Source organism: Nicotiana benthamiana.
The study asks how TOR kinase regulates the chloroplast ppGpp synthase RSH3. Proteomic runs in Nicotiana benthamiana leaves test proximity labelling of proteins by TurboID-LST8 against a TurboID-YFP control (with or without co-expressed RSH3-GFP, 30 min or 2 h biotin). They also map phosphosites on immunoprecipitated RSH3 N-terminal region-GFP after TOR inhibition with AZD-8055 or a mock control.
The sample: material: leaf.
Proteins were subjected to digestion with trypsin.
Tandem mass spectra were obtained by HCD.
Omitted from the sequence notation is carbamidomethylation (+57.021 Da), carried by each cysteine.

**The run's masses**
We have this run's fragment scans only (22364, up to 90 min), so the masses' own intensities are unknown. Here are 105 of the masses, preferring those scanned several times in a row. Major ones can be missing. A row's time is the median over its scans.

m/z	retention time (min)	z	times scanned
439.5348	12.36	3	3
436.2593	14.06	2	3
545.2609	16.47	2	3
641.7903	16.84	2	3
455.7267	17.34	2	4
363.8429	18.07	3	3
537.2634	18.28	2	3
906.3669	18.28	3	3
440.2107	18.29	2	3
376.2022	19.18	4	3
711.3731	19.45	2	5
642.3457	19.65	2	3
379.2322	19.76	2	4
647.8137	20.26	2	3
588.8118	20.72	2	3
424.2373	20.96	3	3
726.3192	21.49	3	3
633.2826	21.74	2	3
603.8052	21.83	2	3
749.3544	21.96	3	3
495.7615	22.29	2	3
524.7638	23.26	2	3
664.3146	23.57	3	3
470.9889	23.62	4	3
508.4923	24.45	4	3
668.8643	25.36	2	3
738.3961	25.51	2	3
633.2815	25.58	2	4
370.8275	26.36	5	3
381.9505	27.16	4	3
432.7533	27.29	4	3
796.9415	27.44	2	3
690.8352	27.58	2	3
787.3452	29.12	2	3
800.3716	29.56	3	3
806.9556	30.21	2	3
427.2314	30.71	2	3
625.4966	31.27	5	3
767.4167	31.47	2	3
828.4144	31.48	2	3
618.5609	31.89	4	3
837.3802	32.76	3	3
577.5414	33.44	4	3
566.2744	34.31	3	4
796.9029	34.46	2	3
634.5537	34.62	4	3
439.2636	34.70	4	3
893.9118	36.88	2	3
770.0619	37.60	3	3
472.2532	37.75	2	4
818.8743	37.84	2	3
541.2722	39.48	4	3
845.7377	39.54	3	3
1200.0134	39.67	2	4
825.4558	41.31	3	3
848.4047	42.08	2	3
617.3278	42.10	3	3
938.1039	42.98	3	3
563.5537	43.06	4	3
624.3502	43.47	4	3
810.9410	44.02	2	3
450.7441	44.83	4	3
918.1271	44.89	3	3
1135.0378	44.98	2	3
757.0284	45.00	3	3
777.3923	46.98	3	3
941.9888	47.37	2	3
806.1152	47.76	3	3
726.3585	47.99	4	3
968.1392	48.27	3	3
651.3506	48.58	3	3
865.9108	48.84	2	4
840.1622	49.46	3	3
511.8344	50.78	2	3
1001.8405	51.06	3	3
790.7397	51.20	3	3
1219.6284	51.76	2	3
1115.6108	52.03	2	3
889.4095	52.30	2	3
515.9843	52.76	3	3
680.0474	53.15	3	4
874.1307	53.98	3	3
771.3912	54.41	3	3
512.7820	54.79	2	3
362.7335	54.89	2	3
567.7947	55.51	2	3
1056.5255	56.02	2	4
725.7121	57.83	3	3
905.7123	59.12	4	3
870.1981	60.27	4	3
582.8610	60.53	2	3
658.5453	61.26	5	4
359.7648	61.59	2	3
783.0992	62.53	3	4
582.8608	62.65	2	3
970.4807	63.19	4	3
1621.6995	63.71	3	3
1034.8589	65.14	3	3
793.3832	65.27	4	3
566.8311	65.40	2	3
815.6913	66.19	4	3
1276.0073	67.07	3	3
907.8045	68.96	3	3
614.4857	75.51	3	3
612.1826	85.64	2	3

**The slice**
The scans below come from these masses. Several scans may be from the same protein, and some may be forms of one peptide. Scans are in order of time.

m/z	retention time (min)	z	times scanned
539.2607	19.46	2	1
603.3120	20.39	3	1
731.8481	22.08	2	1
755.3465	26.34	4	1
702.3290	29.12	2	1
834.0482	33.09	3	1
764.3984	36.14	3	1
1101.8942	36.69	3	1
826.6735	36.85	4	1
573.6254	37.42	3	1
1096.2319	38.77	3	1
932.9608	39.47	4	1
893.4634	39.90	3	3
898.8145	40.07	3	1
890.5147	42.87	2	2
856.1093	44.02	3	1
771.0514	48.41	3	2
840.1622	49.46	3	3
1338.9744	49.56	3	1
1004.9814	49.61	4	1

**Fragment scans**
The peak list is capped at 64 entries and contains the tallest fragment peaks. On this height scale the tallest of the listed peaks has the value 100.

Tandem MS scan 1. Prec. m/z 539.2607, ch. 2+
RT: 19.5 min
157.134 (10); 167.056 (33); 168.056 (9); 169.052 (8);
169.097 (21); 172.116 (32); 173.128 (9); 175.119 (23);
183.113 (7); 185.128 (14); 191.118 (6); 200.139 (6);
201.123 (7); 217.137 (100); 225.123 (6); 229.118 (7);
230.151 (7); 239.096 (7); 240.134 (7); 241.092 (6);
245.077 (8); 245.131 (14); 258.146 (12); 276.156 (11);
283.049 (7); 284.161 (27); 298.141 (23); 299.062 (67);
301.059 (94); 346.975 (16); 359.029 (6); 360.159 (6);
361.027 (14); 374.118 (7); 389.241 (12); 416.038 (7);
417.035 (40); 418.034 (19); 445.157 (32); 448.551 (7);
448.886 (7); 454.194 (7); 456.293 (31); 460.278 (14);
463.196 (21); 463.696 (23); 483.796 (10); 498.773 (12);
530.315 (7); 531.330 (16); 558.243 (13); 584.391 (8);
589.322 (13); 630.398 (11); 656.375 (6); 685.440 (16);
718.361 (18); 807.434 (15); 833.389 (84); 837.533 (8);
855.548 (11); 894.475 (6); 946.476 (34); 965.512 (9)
Assignments: 276.156 is y2 | 389.241 is y3 | 460.278 is y4 | 589.322 is y5 | 718.361 is y6 | 833.389 is y7 | 946.476 is y8 | 245.131 is b2 | 360.159 is b3 | 258.146 is y2-H2O | 217.137 is a2 | 374.118 is DEE internal | 445.157 is DEEA internal
Ranking:
1. MLDEEAIEK - 99%

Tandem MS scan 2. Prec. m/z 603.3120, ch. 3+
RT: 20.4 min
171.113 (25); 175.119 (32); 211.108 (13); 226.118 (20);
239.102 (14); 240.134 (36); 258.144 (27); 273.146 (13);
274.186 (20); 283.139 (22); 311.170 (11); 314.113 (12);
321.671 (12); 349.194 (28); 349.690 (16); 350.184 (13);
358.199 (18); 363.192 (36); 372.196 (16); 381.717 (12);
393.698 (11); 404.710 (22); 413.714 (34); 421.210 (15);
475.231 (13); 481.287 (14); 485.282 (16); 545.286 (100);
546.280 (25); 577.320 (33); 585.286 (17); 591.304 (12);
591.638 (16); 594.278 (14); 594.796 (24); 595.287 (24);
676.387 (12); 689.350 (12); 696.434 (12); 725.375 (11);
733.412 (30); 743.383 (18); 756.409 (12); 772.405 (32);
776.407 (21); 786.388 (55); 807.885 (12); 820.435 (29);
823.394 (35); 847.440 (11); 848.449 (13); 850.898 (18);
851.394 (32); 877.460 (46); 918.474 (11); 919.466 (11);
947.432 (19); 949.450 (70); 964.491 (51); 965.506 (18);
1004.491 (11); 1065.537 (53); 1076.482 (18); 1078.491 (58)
Assignments: 577.320 is y5 | 676.387 is y6 | 733.412 is y7 | 820.435 is y8 | 877.460 is y9 | 964.491 is y10 | 1065.537 is y11 | 689.350 is y14^2 | 545.286 is b4 | 273.146 is b4^2 | 321.671 is b5^2 | 743.383 is b6 | 372.196 is b6^2 | 258.144 is y2-H2O | 358.199 is y7-H2O^2 | 481.287 is b4-CH4SO | 725.375 is b6-H2O | 363.192 is b6-H2O^2 | 413.714 is b7-H2O^2
Ranking:
1. M(+15.99)R(+14.02)INPTTSGSGVSTLEK - 85%

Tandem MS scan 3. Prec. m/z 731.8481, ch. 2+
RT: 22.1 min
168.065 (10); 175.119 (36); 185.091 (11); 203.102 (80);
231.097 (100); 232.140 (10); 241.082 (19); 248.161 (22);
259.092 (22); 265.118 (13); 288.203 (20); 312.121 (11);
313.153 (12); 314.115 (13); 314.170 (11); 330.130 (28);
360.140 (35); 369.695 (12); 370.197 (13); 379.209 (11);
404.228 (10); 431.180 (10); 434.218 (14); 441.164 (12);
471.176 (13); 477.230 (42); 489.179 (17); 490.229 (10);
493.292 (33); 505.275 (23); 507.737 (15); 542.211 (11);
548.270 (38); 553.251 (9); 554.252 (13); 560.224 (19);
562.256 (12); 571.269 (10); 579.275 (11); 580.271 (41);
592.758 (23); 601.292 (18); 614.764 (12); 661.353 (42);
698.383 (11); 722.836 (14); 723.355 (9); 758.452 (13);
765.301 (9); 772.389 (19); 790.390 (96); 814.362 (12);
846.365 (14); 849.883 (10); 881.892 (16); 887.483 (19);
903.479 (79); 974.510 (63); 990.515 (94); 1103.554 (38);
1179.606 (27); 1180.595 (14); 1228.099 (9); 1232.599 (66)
Assignments: 248.161 is y2 | 477.230 is y4 | 548.270 is y5 | 661.353 is y6 | 790.390 is y7 | 903.479 is y8 | 974.510 is y9 | 1103.554 is y10 | 1232.599 is y11 | 231.097 is b2 | 360.140 is b3 | 489.179 is b4 | 560.224 is b5 | 772.389 is y7-H2O | 471.176 is b4-H2O | 542.211 is b5-H2O | 203.102 is a2 | 722.836 is parent-H2O^2 | 241.082 is EE-H2O internal | 259.092 is EE internal | 312.121 is EEA-H2O internal | 314.170 is EAI internal | 330.130 is EEA internal
Ranking:
1. TEEEAIELANDTK - 99%

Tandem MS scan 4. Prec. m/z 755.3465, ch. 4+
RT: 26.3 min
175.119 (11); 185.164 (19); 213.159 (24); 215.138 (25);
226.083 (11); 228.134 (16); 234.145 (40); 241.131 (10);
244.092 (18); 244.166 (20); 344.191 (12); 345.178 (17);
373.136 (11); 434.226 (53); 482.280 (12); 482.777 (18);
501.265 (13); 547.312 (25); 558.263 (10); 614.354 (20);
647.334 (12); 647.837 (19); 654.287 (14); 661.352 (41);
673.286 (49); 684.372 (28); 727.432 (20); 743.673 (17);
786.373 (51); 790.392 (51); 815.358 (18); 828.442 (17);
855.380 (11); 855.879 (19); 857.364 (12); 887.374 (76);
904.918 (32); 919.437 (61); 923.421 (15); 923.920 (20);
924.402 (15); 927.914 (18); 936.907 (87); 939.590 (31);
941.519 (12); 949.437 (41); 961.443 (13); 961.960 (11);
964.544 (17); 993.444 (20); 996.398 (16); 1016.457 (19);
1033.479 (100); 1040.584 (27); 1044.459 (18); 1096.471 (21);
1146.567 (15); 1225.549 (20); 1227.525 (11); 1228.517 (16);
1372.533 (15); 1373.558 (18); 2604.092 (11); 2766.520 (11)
Assignments: 234.145 is y2 | 434.226 is y4 | 547.312 is y5 | 661.352 is y6 | 790.392 is y7 | 919.437 is y8 | 1033.479 is y9 | 1146.567 is y10 | 961.960 is y17^2 | 558.263 is b5 | 673.286 is b6 | 786.373 is b7 | 949.437 is b8 | 1096.471 is b9 | 815.358 is b13^2 | 887.374 is b15^2 | 936.907 is b16^2 | 993.444 is b17^2 | 743.673 is b19^3 | 345.178 is y3-H2O | 1016.457 is y9-NH3 | 241.131 is b2-NH3 | 927.914 is b16-H2O^2 | 1227.525 is b21-H2O^2 | 185.164 is VI-CO internal | 213.159 is VI internal | 226.083 is NE-H2O internal | 228.134 is IN internal | 244.092 is NE internal | 373.136 is NEE internal
Ranking:
1. TREGNDLYM(+15.99)EM(+15.99)KESGVINEENIAESK - 99%

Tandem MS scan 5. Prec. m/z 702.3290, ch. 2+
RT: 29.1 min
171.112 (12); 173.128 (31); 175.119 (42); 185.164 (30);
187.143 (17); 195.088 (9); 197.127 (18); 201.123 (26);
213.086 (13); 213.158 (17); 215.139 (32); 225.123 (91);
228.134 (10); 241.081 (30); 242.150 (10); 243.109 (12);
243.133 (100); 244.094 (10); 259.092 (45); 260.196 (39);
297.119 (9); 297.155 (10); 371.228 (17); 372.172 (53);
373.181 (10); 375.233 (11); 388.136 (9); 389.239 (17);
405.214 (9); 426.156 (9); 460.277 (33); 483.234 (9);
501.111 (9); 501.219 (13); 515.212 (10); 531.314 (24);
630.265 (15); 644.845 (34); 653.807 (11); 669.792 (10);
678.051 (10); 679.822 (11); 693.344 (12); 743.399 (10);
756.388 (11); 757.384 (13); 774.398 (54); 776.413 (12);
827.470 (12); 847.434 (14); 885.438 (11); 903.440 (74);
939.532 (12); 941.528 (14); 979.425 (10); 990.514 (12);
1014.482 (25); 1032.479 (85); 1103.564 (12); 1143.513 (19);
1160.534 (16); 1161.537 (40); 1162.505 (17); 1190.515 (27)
Assignments: 260.196 is y2 | 389.239 is y3 | 460.277 is y4 | 531.314 is y5 | 774.398 is y7 | 903.440 is y8 | 1032.479 is y9 | 243.133 is b2 | 372.172 is b3 | 501.219 is b4 | 630.265 is b5 | 371.228 is y3-H2O | 756.388 is y7-H2O | 885.438 is y8-H2O | 1014.482 is y9-H2O | 1143.513 is y10-H2O | 225.123 is b2-H2O | 215.139 is a2 | 241.081 is EE-H2O internal | 244.094 is EN internal | 259.092 is EE internal | 388.136 is EEE internal
Ranking:
1. (+42.01)-SLEEEENAAELK - 99%

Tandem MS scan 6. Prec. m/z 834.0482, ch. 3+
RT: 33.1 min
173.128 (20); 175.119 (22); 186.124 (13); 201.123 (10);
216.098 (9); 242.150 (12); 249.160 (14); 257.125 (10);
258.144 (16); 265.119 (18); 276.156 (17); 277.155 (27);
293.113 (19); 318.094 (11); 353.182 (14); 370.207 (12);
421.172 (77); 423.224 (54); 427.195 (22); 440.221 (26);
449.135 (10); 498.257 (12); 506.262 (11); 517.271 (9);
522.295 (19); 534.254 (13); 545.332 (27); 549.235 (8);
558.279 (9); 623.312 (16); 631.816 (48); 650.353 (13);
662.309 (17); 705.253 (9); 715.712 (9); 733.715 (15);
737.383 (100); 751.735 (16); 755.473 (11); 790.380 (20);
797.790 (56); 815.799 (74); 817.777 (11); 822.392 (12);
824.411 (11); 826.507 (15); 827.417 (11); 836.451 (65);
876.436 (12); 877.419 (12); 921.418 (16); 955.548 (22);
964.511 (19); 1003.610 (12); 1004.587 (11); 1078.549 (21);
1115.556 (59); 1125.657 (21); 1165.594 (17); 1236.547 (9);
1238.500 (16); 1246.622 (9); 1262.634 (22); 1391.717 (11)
Assignments: 276.156 is y2 | 423.224 is y3 | 522.295 is y4 | 650.353 is y5 | 737.383 is y6 | 836.451 is y7 | 964.511 is y8 | 1078.549 is y9 | 1165.594 is y10 | 1262.634 is y11 | 631.816 is y11^2 | 293.113 is b2 | 421.172 is b3 | 534.254 is b4 | 662.309 is b5 | 790.380 is b6 | 921.418 is b7 | 1238.500 is b10 | 258.144 is y2-H2O | 623.312 is y11-NH3^2 | 265.119 is a2 | 506.262 is a4 | 216.098 is SQ internal | 242.150 is QI internal | 257.125 is QQ internal | 318.094 is SDD internal | 370.207 is QIQ internal | 427.195 is PSNQ internal | 449.135 is MSDD internal
Ranking:
1. YEQIQQMSDDPSNQVSQVFEK - 99%

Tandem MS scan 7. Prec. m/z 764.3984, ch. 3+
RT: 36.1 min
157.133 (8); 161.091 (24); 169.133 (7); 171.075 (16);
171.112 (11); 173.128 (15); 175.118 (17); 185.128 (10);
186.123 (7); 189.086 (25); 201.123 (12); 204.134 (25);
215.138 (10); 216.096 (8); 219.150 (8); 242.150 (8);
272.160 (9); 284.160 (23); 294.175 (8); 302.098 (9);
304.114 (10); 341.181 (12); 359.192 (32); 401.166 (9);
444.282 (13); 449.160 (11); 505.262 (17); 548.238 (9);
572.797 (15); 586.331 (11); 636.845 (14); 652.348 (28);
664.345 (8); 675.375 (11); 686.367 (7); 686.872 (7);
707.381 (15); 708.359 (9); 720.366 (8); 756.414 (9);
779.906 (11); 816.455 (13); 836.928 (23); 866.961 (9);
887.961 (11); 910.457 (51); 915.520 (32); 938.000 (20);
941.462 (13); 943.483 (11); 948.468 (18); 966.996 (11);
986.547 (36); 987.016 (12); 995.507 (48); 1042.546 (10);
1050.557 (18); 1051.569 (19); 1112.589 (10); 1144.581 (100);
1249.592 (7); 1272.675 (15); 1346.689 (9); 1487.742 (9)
Assignments: 204.134 is y2 | 505.262 is y5 | 675.375 is y7 | 948.468 is y10 | 1144.581 is y12 | 572.797 is y12^2 | 1272.675 is y13 | 636.845 is y13^2 | 686.367 is y14^2 | 836.928 is y17^2 | 910.457 is y18^2 | 966.996 is y19^2 | 995.507 is y20^2 | 189.086 is b2 | 359.192 is b4 | 987.016 is b20^2 | 186.123 is y2-H2O | 171.075 is b2-H2O | 284.160 is b3-H2O | 341.181 is b4-H2O | 161.091 is a2 | 171.112 is LG internal | 173.128 is IS-CO internal | 201.123 is IS internal | 215.138 is TL internal | 272.160 is TLG internal | 302.098 is DAD internal | 401.166 is DADV internal | 686.872 is y14^2 13C
Ranking:
1. STLGIFDADVKPVGTDGISVDGK - 99%

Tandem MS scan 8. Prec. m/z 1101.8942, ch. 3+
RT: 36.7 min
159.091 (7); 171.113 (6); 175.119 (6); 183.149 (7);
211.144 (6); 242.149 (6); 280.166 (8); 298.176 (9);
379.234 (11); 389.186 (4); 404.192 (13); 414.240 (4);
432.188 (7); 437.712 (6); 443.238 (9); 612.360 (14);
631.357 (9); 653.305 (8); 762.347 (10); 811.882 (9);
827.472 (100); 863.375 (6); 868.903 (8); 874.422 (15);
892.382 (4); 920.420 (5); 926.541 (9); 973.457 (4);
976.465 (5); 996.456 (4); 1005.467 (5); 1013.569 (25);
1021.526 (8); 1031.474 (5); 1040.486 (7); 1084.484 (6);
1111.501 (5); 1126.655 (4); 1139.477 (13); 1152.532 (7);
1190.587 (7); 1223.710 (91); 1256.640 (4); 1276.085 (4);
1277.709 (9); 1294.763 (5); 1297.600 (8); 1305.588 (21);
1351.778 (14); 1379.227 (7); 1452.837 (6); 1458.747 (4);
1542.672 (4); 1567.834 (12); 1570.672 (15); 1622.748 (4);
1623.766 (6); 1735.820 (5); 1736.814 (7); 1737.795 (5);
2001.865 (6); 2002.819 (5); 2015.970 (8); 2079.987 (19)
Assignments: 175.119 is y1 | 631.357 is y7 | 827.472 is y9 | 414.240 is y9^2 | 926.541 is y10 | 1013.569 is y11 | 1126.655 is y12 | 1223.710 is y13 | 612.360 is y13^2 | 1294.763 is y14 | 1351.778 is y15 | 1452.837 is y16 | 1567.834 is y17 | 171.113 is b2 | 242.149 is b3 | 389.186 is b4 | 1277.709 is y14-NH3 | 183.149 is PI-CO internal | 211.144 is PI internal | 280.166 is PIS-H2O internal | 298.176 is PIS internal
Ranking:
1. AVAM(+15.99)SATEGLTRGMEVIDTGAPISVPVGGATLGR selected as M+3 - 80%
2. AVAMSATEGLTRGM(+15.99)EVIDTGAPISVPVGGATLGR selected as M+3 - 10%
The doubt is over which residue is modified.

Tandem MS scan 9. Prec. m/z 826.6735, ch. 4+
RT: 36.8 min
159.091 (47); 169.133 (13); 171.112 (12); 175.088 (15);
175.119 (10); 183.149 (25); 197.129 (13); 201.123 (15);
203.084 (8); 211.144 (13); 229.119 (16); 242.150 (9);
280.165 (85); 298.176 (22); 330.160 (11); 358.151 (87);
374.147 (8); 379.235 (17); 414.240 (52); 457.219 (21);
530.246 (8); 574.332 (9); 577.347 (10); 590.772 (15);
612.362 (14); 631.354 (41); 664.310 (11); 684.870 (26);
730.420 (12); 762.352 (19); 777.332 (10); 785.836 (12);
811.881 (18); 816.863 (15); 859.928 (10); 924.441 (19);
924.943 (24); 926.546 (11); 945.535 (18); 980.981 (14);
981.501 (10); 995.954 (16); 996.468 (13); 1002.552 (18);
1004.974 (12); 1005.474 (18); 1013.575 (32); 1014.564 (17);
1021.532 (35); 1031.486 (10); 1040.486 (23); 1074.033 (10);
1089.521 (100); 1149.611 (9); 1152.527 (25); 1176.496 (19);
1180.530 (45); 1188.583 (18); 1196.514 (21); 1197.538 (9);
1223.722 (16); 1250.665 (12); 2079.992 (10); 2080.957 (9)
Assignments: 175.119 is y1 | 574.332 is y6 | 631.354 is y7 | 730.420 is y8 | 414.240 is y9^2 | 926.546 is y10 | 1013.575 is y11 | 1223.722 is y13 | 612.362 is y13^2 | 171.112 is b2 | 242.150 is b3 | 924.943 is b18^2
Ranking:
1. AVAM(+15.99)SATEGLTRGMEVIDTGAPISVPVGGATLGR selected as M+3 - 60%
2. AVAMSATEGLTRGM(+15.99)EVIDTGAPISVPVGGATLGR selected as M+3 - 25%
The doubt is over which residue is modified.

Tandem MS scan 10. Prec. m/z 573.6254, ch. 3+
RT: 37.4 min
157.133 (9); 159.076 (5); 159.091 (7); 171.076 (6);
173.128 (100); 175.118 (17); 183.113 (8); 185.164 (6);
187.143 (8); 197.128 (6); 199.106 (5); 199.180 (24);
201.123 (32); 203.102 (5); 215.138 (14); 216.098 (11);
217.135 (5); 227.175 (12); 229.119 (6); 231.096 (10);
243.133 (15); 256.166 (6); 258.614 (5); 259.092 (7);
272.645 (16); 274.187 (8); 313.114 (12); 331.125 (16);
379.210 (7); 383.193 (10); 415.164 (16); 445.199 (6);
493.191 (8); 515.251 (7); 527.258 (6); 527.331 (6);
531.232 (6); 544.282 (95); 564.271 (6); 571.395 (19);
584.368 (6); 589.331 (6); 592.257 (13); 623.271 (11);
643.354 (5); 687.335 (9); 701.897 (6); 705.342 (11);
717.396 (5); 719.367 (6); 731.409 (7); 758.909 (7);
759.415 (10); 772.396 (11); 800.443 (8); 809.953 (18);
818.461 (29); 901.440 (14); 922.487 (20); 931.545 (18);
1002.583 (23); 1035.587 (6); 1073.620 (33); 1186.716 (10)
Assignments: 175.118 is y1 | 544.282 is y5 | 272.645 is y5^2 | 643.354 is y6 | 772.396 is y7 | 901.440 is y8 | 231.096 is b2 | 493.191 is b4 | 592.257 is b5 | 705.342 is b6 | 527.258 is y5-NH3 | 687.335 is b6-H2O | 203.102 is a2
Ranking:
1. TEFDVIIEEVPSNAR - 99%

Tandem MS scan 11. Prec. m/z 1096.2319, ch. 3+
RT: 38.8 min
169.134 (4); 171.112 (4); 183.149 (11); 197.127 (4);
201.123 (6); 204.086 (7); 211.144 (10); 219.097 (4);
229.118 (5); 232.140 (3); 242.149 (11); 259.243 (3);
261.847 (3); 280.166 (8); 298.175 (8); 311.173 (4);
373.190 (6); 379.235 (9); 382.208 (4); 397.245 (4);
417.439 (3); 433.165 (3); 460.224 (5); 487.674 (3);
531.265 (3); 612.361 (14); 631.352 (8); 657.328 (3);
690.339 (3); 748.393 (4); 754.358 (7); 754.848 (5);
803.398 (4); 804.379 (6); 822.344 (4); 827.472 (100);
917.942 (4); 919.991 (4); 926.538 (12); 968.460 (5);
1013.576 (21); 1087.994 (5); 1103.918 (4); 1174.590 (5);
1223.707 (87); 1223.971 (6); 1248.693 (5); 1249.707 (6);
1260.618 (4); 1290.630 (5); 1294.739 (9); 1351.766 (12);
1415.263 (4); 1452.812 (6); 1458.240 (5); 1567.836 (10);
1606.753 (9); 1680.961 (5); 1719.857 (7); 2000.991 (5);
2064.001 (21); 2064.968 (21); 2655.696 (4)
Assignments: 232.140 is y2 | 631.352 is y7 | 827.472 is y9 | 926.538 is y10 | 1013.576 is y11 | 1223.707 is y13 | 612.361 is y13^2 | 1294.739 is y14 | 1351.766 is y15 | 1452.812 is y16 | 1567.836 is y17 | 171.112 is b2 | 242.149 is b3 | 373.190 is b4 | 460.224 is b5 | 531.265 is b6 | 169.134 is VP-CO internal | 183.149 is PI-CO internal | 197.127 is VP internal | 201.123 is IS internal | 211.144 is PI internal | 229.118 is EV internal | 280.166 is PIS-H2O internal | 298.175 is PIS internal | 311.173 is PVGG internal | 382.208 is PVGGA internal | 397.245 is PISV internal
Ranking:
1. AVAMSATEGLTRGMEVIDTGAPISVPVGGATLGR selected as M+2 - 90%

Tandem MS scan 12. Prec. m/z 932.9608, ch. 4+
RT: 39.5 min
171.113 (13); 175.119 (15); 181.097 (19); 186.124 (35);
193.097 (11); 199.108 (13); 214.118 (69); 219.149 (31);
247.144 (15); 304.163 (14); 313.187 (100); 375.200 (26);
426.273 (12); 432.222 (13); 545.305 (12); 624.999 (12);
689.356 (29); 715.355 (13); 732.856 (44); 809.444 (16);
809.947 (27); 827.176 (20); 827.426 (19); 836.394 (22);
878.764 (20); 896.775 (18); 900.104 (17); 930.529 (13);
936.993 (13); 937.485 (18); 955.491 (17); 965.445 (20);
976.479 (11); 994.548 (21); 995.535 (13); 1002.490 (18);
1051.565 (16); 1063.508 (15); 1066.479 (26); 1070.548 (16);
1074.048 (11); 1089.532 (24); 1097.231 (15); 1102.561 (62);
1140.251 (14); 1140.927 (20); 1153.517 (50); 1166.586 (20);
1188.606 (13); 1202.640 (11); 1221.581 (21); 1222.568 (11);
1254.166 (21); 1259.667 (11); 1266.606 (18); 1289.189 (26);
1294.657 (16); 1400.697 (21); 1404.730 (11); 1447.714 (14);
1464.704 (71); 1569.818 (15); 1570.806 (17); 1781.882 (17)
Assignments: 175.119 is y1 | 304.163 is y2 | 432.222 is y3 | 545.305 is y4 | 689.356 is y6 | 836.394 is y7 | 965.445 is y8 | 1066.479 is y9 | 1153.517 is y10 | 1266.606 is y11 | 1464.704 is y13 | 732.856 is y13^2 | 247.144 is b2 | 375.200 is b3 | 976.479 is b10 | 1202.640 is b12 | 1259.667 is b13 | 1002.490 is y9-CH4SO | 1400.697 is y13-CH4SO | 1447.714 is y27-NH3^2 | 219.149 is a2
Ranking:
1. FVQAGSEVSALLGRM(+15.99)PSAVGYQPTLSTEM(+15.99)GSLQER - 90%

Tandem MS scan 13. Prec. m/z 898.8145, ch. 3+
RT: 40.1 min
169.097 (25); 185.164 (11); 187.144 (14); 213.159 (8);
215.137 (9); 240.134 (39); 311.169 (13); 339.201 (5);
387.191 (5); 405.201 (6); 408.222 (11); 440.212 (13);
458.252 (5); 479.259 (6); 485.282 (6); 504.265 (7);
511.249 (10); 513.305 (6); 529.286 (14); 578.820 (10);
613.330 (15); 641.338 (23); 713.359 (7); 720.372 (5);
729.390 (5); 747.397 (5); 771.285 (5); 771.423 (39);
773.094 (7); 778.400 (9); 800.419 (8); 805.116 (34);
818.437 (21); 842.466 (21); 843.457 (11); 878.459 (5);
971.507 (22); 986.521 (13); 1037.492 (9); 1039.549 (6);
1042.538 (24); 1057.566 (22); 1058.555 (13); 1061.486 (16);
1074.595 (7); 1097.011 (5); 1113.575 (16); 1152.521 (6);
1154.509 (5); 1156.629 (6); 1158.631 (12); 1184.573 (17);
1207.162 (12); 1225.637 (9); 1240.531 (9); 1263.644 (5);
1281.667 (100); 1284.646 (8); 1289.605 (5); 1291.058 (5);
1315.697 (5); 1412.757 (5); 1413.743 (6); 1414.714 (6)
Assignments: 405.201 is y3 | 504.265 is y4 | 513.305 is b6 | 747.397 is b8 | 818.437 is b9 | 986.521 is b11 | 1057.566 is b12 | 1156.629 is b13 | 387.191 is y3-H2O | 729.390 is b8-H2O | 800.419 is b9-H2O | 1039.549 is b12-H2O | 1225.637 is b14-H2O
Ranking:
1. LGVTAASFAPAAVSAAPAAAEAPVVVEEK - 90%

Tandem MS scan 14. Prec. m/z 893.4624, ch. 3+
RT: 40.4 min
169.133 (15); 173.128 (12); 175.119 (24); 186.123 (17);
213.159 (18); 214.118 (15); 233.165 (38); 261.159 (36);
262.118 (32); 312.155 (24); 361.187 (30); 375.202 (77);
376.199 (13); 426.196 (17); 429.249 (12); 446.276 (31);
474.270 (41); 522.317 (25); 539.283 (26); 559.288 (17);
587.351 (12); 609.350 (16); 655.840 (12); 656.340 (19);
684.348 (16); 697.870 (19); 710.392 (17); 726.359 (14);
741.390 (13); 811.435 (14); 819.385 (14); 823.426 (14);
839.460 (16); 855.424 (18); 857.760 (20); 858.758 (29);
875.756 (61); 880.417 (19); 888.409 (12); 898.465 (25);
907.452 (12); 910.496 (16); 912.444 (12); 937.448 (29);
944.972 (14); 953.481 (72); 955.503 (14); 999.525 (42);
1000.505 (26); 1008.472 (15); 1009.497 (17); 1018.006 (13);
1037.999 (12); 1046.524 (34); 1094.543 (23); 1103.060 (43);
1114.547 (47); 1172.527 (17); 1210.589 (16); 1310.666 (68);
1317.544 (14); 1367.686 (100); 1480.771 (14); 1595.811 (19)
Assignments: 175.119 is y1 | 522.317 is y4 | 609.350 is y5 | 710.392 is y6 | 811.435 is y7 | 898.465 is y8 | 999.525 is y9 | 1114.547 is y10 | 1310.666 is y12 | 655.840 is y12^2 | 1367.686 is y13 | 684.348 is y13^2 | 1480.771 is y14 | 855.424 is y16^2 | 953.481 is y18^2 | 1018.006 is y19^2 | 1046.524 is y20^2 | 1103.060 is y21^2 | 261.159 is b2 | 375.202 is b3 | 474.270 is b4 | 587.351 is b5 | 944.972 is y18-NH3^2 | 1009.497 is y19-NH3^2 | 1037.999 is y20-NH3^2 | 1094.543 is y21-NH3^2 | 233.165 is a2 | 446.276 is a4 | 186.123 is NV-CO internal | 213.159 is VL internal | 214.118 is NV internal | 262.118 is FN internal | 312.155 is PVD internal | 361.187 is FNV internal | 426.196 is PVDN internal | 539.283 is PVDNL internal | 656.340 is y12^2 13C
Ranking:
1. IFNVLGEPVDNLGPVDTSTTSPIHR - 99%

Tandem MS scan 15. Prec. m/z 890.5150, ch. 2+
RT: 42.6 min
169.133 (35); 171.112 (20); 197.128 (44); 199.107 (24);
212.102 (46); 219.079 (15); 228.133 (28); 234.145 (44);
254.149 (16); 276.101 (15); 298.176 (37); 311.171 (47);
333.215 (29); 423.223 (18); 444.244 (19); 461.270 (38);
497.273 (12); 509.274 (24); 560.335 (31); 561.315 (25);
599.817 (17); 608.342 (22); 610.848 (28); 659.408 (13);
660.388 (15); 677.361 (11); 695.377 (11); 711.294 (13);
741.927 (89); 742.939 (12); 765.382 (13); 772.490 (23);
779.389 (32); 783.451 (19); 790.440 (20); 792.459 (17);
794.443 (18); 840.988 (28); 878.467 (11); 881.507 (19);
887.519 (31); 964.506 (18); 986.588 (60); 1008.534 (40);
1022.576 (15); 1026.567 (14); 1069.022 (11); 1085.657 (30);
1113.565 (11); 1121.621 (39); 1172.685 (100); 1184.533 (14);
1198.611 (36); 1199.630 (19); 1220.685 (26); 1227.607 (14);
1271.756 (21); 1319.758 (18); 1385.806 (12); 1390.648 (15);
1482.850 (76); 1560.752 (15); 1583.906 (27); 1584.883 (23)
Assignments: 234.145 is y2 | 333.215 is y3 | 461.270 is y4 | 560.335 is y5 | 659.408 is y6 | 772.490 is y7 | 887.519 is y8 | 986.588 is y9 | 1085.657 is y10 | 1172.685 is y11 | 1271.756 is y12 | 1385.806 is y13 | 1482.850 is y14 | 741.927 is y14^2 | 1583.906 is y15 | 792.459 is y15^2 | 840.988 is y16^2 | 197.128 is b2 | 298.176 is b3 | 509.274 is b5 | 608.342 is b6 | 695.377 is b7 | 794.443 is b8 | 1008.534 is b10 | 1121.621 is b11 | 1220.685 is b12 | 1319.758 is b13 | 444.244 is y4-NH3 | 783.451 is y15-H2O^2 | 677.361 is b7-H2O | 169.133 is a2 | 881.507 is parent-H2O^2 | 171.112 is PT-CO internal | 199.107 is PT internal | 212.102 is PN internal | 228.133 is VQ internal | 311.171 is PNV internal | 497.273 is PNVSV internal
Ranking:
1. VPTPNVSVVDLVVQVSK - 99%

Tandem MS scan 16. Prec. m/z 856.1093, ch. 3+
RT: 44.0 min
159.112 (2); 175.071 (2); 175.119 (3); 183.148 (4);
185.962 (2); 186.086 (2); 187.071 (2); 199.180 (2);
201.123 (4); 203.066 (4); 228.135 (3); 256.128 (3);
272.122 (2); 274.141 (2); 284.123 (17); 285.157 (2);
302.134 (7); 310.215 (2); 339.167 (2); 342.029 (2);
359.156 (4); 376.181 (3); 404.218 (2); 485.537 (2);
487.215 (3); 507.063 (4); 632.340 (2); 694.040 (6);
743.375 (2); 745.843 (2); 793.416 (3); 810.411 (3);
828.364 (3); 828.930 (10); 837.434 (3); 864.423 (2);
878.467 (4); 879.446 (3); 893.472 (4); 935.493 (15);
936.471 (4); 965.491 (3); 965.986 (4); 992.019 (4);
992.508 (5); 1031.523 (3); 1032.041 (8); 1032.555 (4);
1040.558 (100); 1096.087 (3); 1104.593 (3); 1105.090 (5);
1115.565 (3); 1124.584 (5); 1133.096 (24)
Assignments: 175.119 is y1 | 793.416 is y13^2 | 828.930 is y14^2 | 878.467 is y15^2 | 935.493 is y16^2 | 1040.558 is y18^2 | 1104.593 is y19^2 | 1133.096 is y20^2 | 203.066 is b2 | 302.134 is b3 | 359.156 is b4 | 487.215 is b5 | 1032.041 is y18-NH3^2 | 1124.584 is y20-NH3^2 | 284.123 is b3-H2O | 175.071 is a2 | 274.141 is a3 | 186.086 is GQ internal | 228.135 is IN internal | 285.157 is VGQ internal | 1105.090 is y19^2 13C
Ranking:
1. DSVGQPINVACEVQQLLGNNRVR - 90%

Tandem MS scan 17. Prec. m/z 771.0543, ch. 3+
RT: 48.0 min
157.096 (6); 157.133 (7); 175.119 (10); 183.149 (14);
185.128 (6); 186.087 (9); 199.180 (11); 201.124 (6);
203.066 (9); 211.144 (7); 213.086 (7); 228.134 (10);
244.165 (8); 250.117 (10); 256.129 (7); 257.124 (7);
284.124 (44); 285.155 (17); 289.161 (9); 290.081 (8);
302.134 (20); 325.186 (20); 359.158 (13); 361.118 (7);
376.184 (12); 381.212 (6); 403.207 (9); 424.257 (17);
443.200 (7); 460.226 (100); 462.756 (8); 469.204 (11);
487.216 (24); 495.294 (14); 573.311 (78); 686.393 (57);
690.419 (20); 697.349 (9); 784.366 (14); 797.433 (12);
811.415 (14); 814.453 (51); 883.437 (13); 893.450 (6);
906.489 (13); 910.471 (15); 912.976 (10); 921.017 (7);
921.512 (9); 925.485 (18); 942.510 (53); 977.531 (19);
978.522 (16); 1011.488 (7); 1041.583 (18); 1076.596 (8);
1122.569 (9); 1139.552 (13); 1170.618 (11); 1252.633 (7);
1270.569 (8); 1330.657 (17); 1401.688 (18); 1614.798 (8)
Relative to scan 16, this peptide measures about 255.16 Da lighter. The peaks in common include scan 16's b2, b3, b4, b5 and y1. Shifted by that mass, divided by the ion's charge: that scan's y18^2 to 912.976 (y16^2 here).
Assignments: 175.119 is y1 | 289.161 is y2 | 403.207 is y3 | 460.226 is y4 | 573.311 is y5 | 686.393 is y6 | 814.453 is y7 | 942.510 is y8 | 1041.583 is y9 | 1170.618 is y10 | 1330.657 is y11 | 1401.688 is y12 | 1614.798 is y14 | 912.976 is y16^2 | 203.066 is b2 | 302.134 is b3 | 359.158 is b4 | 487.216 is b5 | 697.349 is b7 | 910.471 is b9 | 1270.569 is b12 | 443.200 is y4-NH3 | 797.433 is y7-NH3 | 925.485 is y8-NH3 | 284.124 is b3-H2O | 469.204 is b5-H2O | 157.096 is VG internal | 183.149 is PI-CO internal | 186.087 is GQ internal | 211.144 is PI internal | 228.134 is IN internal | 257.124 is QQ internal | 285.155 is VGQ internal | 290.081 is CE internal | 325.186 is PIN internal | 361.118 is ACE internal | 424.257 is PINV internal | 495.294 is PINVA internal
Ranking:
1. DSVGQPINVACEVQQLLGNNR - 99%

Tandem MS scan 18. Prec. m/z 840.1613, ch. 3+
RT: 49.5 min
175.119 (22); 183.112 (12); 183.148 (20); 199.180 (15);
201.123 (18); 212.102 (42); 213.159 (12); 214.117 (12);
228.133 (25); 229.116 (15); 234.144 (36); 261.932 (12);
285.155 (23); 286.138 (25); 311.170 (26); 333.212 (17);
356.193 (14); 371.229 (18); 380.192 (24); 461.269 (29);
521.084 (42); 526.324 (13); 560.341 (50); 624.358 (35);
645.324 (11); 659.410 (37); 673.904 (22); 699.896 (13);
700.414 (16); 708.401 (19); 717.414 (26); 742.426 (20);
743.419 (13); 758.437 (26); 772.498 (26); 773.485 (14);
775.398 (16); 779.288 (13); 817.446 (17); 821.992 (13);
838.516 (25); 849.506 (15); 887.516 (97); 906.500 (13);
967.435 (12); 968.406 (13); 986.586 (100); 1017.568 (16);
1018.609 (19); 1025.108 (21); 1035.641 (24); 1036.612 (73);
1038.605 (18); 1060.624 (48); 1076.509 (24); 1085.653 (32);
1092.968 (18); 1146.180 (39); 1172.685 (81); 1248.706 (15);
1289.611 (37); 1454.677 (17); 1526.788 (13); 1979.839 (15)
Against scan 15, this peptide measures about 738.45 Da heavier. Shared peaks include scan 15's y4, y5, y6, y7, y8, y9, y10 and y11. Moved by the same mass: that scan's b3 to 1036.612 (b10 here).
Assignments: 234.144 is y2 | 333.212 is y3 | 461.269 is y4 | 560.341 is y5 | 659.410 is y6 | 772.498 is y7 | 887.516 is y8 | 986.586 is y9 | 1085.653 is y10 | 1172.685 is y11 | 1025.108 is y19^2 | 1060.624 is y20^2 | 229.116 is b2 | 286.138 is b3 | 838.516 is b8 | 1036.612 is b10 | 624.358 is b12^2 | 673.904 is b13^2 | 717.414 is b14^2 | 1018.609 is b10-H2O | 708.401 is b14-H2O^2 | 758.437 is b15-NH3^2 | 201.123 is a2 | 212.102 is PN internal | 213.159 is LV internal | 214.117 is NV internal | 228.133 is VQ internal | 311.170 is PNV internal
Ranking:
1. LN(+0.98)GIALRVPTPNVSVVDLVVQVSK - 75%

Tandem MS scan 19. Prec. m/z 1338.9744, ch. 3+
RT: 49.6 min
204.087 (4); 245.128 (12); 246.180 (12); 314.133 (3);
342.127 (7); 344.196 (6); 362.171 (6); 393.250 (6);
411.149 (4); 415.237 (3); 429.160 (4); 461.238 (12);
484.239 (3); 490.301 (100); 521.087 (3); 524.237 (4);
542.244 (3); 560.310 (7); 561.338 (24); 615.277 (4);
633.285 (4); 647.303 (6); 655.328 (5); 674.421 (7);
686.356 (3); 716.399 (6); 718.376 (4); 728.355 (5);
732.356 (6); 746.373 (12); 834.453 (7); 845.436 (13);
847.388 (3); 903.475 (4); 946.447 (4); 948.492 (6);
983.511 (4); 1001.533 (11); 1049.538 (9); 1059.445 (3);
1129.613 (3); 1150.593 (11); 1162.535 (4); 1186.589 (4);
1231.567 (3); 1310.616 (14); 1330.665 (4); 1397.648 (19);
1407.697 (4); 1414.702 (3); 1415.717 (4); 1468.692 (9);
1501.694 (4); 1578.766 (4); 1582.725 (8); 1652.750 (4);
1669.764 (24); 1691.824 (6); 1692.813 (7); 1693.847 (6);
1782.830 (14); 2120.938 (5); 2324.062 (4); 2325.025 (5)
Assignments: 246.180 is y2 | 393.250 is y3 | 490.301 is y4 | 561.338 is y5 | 674.421 is y6 | 834.453 is y7 | 948.492 is y8 | 1049.538 is y9 | 1150.593 is y10 | 1310.616 is y11 | 1397.648 is y12 | 1468.692 is y13 | 1582.725 is y14 | 1669.764 is y15 | 1782.830 is y16 | 2324.062 is y21 | 1162.535 is y21^2 | 484.239 is b5 | 647.303 is b6 | 746.373 is b7 | 845.436 is b8 | 1001.533 is b10 | 1186.589 is b12 | 1414.702 is b14 | 1691.824 is b16 | 1652.750 is y15-NH3 | 728.355 is b7-H2O | 983.511 is b10-H2O | 718.376 is a7 | 245.128 is PF internal | 342.127 is PDE internal | 344.196 is PFV internal | 362.171 is PTY internal | 429.160 is PDES internal | 461.238 is PTYV internal | 542.244 is PDESI internal | 560.310 is PTYVV internal | 655.328 is PDESII internal | 1415.717 is b14 13C | 1692.813 is b16 13C
Ranking:
1. GDIPTYVVGVNADLYNPDESIISNASCTTNCLAPFVK - 99%

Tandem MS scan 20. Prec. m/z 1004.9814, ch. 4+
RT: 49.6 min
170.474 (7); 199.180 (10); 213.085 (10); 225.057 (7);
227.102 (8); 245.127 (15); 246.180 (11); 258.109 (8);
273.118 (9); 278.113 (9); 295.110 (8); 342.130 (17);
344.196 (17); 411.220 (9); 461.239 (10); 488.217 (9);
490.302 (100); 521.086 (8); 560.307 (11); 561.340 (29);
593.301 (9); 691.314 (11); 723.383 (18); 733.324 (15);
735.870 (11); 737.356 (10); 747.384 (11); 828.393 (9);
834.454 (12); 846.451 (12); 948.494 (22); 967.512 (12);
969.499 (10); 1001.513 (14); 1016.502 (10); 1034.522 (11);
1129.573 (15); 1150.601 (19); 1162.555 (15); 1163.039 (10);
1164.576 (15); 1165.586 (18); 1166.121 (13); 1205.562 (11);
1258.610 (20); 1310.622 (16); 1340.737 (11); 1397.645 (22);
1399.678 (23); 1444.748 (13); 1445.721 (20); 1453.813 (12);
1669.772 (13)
Assignments: 246.180 is y2 | 490.302 is y4 | 561.340 is y5 | 834.454 is y7 | 948.494 is y8 | 1150.601 is y10 | 1310.622 is y11 | 1397.645 is y12 | 1669.772 is y15 | 1162.555 is y21^2 | 1001.513 is b10 | 273.118 is SNA internal | 342.130 is PDE internal | 344.196 is PFV internal | 461.239 is PTYV internal | 560.307 is PTYVV internal
Ranking:
1. GDIPTYVVGVNADLYNPDESIISNASCTTNCLAPFVK selected as M+2 - 35%
2. GDIPTYVVGVNADLYN(+0.98)PDESIISNASCTTNCLAPFVK selected as M+1 - 25%
3. GDIPTYVVGVN(+0.98)ADLYNPDESIISNASCTTNCLAPFVK selected as M+1 - 20%
4. GDIPTYVVGVNADLYNPDESIISN(+0.98)ASCTTNCLAPFVK selected as M+1 - 10%
Deamidation and a 13C precursor both add about 1 Da.

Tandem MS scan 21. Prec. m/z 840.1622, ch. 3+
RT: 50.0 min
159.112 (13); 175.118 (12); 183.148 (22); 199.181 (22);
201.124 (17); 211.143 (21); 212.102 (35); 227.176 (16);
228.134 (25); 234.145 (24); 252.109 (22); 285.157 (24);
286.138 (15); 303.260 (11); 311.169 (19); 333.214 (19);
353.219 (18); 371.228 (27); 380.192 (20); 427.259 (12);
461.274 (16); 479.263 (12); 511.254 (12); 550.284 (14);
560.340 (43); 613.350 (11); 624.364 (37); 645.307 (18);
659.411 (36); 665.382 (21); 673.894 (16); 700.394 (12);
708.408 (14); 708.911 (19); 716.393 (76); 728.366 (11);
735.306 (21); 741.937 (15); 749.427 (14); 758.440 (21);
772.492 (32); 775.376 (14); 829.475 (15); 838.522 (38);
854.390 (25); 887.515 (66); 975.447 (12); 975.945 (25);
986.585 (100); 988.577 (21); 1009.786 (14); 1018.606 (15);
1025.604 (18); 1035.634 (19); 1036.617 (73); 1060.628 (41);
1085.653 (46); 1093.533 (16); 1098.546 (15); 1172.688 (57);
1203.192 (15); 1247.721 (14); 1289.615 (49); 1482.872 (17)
Relative to scan 15, the neutral mass is about 738.45 Da heavier. The peaks in common include that scan's y6, y7, y8, y9, y10, y11, y14 and y14^2. Moved by the same mass: that scan's b3 to 1036.617 (b10 here), b5 to 1247.721 (b12 here).
Assignments: 234.145 is y2 | 333.214 is y3 | 461.274 is y4 | 560.340 is y5 | 659.411 is y6 | 772.492 is y7 | 887.515 is y8 | 986.585 is y9 | 1085.653 is y10 | 1172.688 is y11 | 1482.872 is y14 | 741.937 is y14^2 | 1060.628 is y20^2 | 1203.192 is y23^2 | 286.138 is b3 | 838.522 is b8 | 1036.617 is b10 | 1247.721 is b12 | 624.364 is b12^2 | 673.894 is b13^2 | 1018.606 is b10-H2O | 665.382 is b13-NH3^2 | 708.408 is b14-H2O^2 | 758.440 is b15-NH3^2 | 201.124 is a2 | 212.102 is PN internal | 228.134 is VQ internal | 311.169 is PNV internal | 708.911 is b14-H2O^2 13C
Ranking:
1. LN(+0.98)GIALRVPTPNVSVVDLVVQVSK - 90%

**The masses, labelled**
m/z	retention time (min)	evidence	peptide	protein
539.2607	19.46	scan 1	MLDEEAIEK	DNA-directed RNA polymerase II subunit 4 (A0A1U7WNK8)
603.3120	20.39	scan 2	M(+15.99)R(+14.02)INPTTSGSGVSTLEK	atpB
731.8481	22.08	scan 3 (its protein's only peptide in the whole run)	TEEEAIELANDTK	Betaine aldehyde dehydrogenase, chloroplastic-like (A0A1U7YLS3) (rests on one peptide)
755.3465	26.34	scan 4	TREGNDLYM(+15.99)EM(+15.99)KESGVINEENIAESK	atpB
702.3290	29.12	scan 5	(+42.01)-SLEEEENAAELK	DNA-directed RNA polymerase II subunit 4 (A0A1U7WNK8)
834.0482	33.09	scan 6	YEQIQQMSDDPSNQVSQVFEK	DNA-directed RNA polymerase II subunit 4 (A0A1U7WNK8)
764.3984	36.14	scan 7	STLGIFDADVKPVGTDGISVDGK	GAPA
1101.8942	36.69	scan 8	AVAM(+15.99)SATEGLTRGMEVIDTGAPISVPVGGATLGR selected as M+3 (site uncertain)	atpB
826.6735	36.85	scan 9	AVAM(+15.99)SATEGLTRGMEVIDTGAPISVPVGGATLGR selected as M+3 (site uncertain)	atpB
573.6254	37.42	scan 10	TEFDVIIEEVPSNAR	Large ribosomal subunit protein bL12c (A0A1U7UUQ7)
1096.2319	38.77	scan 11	AVAMSATEGLTRGMEVIDTGAPISVPVGGATLGR selected as M+2	atpB
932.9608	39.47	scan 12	FVQAGSEVSALLGRM(+15.99)PSAVGYQPTLSTEM(+15.99)GSLQER	atpB
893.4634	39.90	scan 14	IFNVLGEPVDNLGPVDTSTTSPIHR	atpB
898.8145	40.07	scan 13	LGVTAASFAPAAVSAAPAAAEAPVVVEEK	a variant or close relative of Large ribosomal subunit protein bL12c (A0A1U7UUQ7)
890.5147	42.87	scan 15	VPTPNVSVVDLVVQVSK	GAPA
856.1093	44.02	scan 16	DSVGQPINVACEVQQLLGNNRVR	atpB
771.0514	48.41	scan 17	DSVGQPINVACEVQQLLGNNR	atpB
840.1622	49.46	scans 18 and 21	LN(+0.98)GIALRVPTPNVSVVDLVVQVSK	a variant or close relative of GAPA
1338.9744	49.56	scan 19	GDIPTYVVGVNADLYNPDESIISNASCTTNCLAPFVK	a variant or close relative of GAPA
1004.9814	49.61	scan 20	GDIPTYVVGVNADLYNPDESIISNASCTTNCLAPFVK selected as M+2 (uncertain)	a variant or close relative of GAPA

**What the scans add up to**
- Scans 1, 5 and 6: 3 peptides of DNA-directed RNA polymerase II subunit 4 (LOC104230419, A0A1U7WNK8, Nicotiana sylvestris). These scans cover residues 2-13, 37-57 and 118-126 of its 138 residues.
- Scans 2, 4, 8, 9, 11, 12, 14, 16 and 17: 7 peptides of ATP synthase subunit beta, chloroplastic (atpB, Q3C1J5, Nicotiana sylvestris). These scans cover residues 1-17, 53-134, 206-231 and 278-312 of its 498 residues.
- Scans 7, 15, 19, 20 and 21: 4 peptides of Glyceraldehyde-3-phosphate dehydrogenase A, chloroplastic (GAPA, P09043, Nicotiana tabacum) or of its close relatives. Scan 18 may belong here too.
- Scans 10 and 13: 2 peptides of Large ribosomal subunit protein bL12c (LOC104212261, A0A1U7UUQ7, Nicotiana sylvestris) or of its close relatives.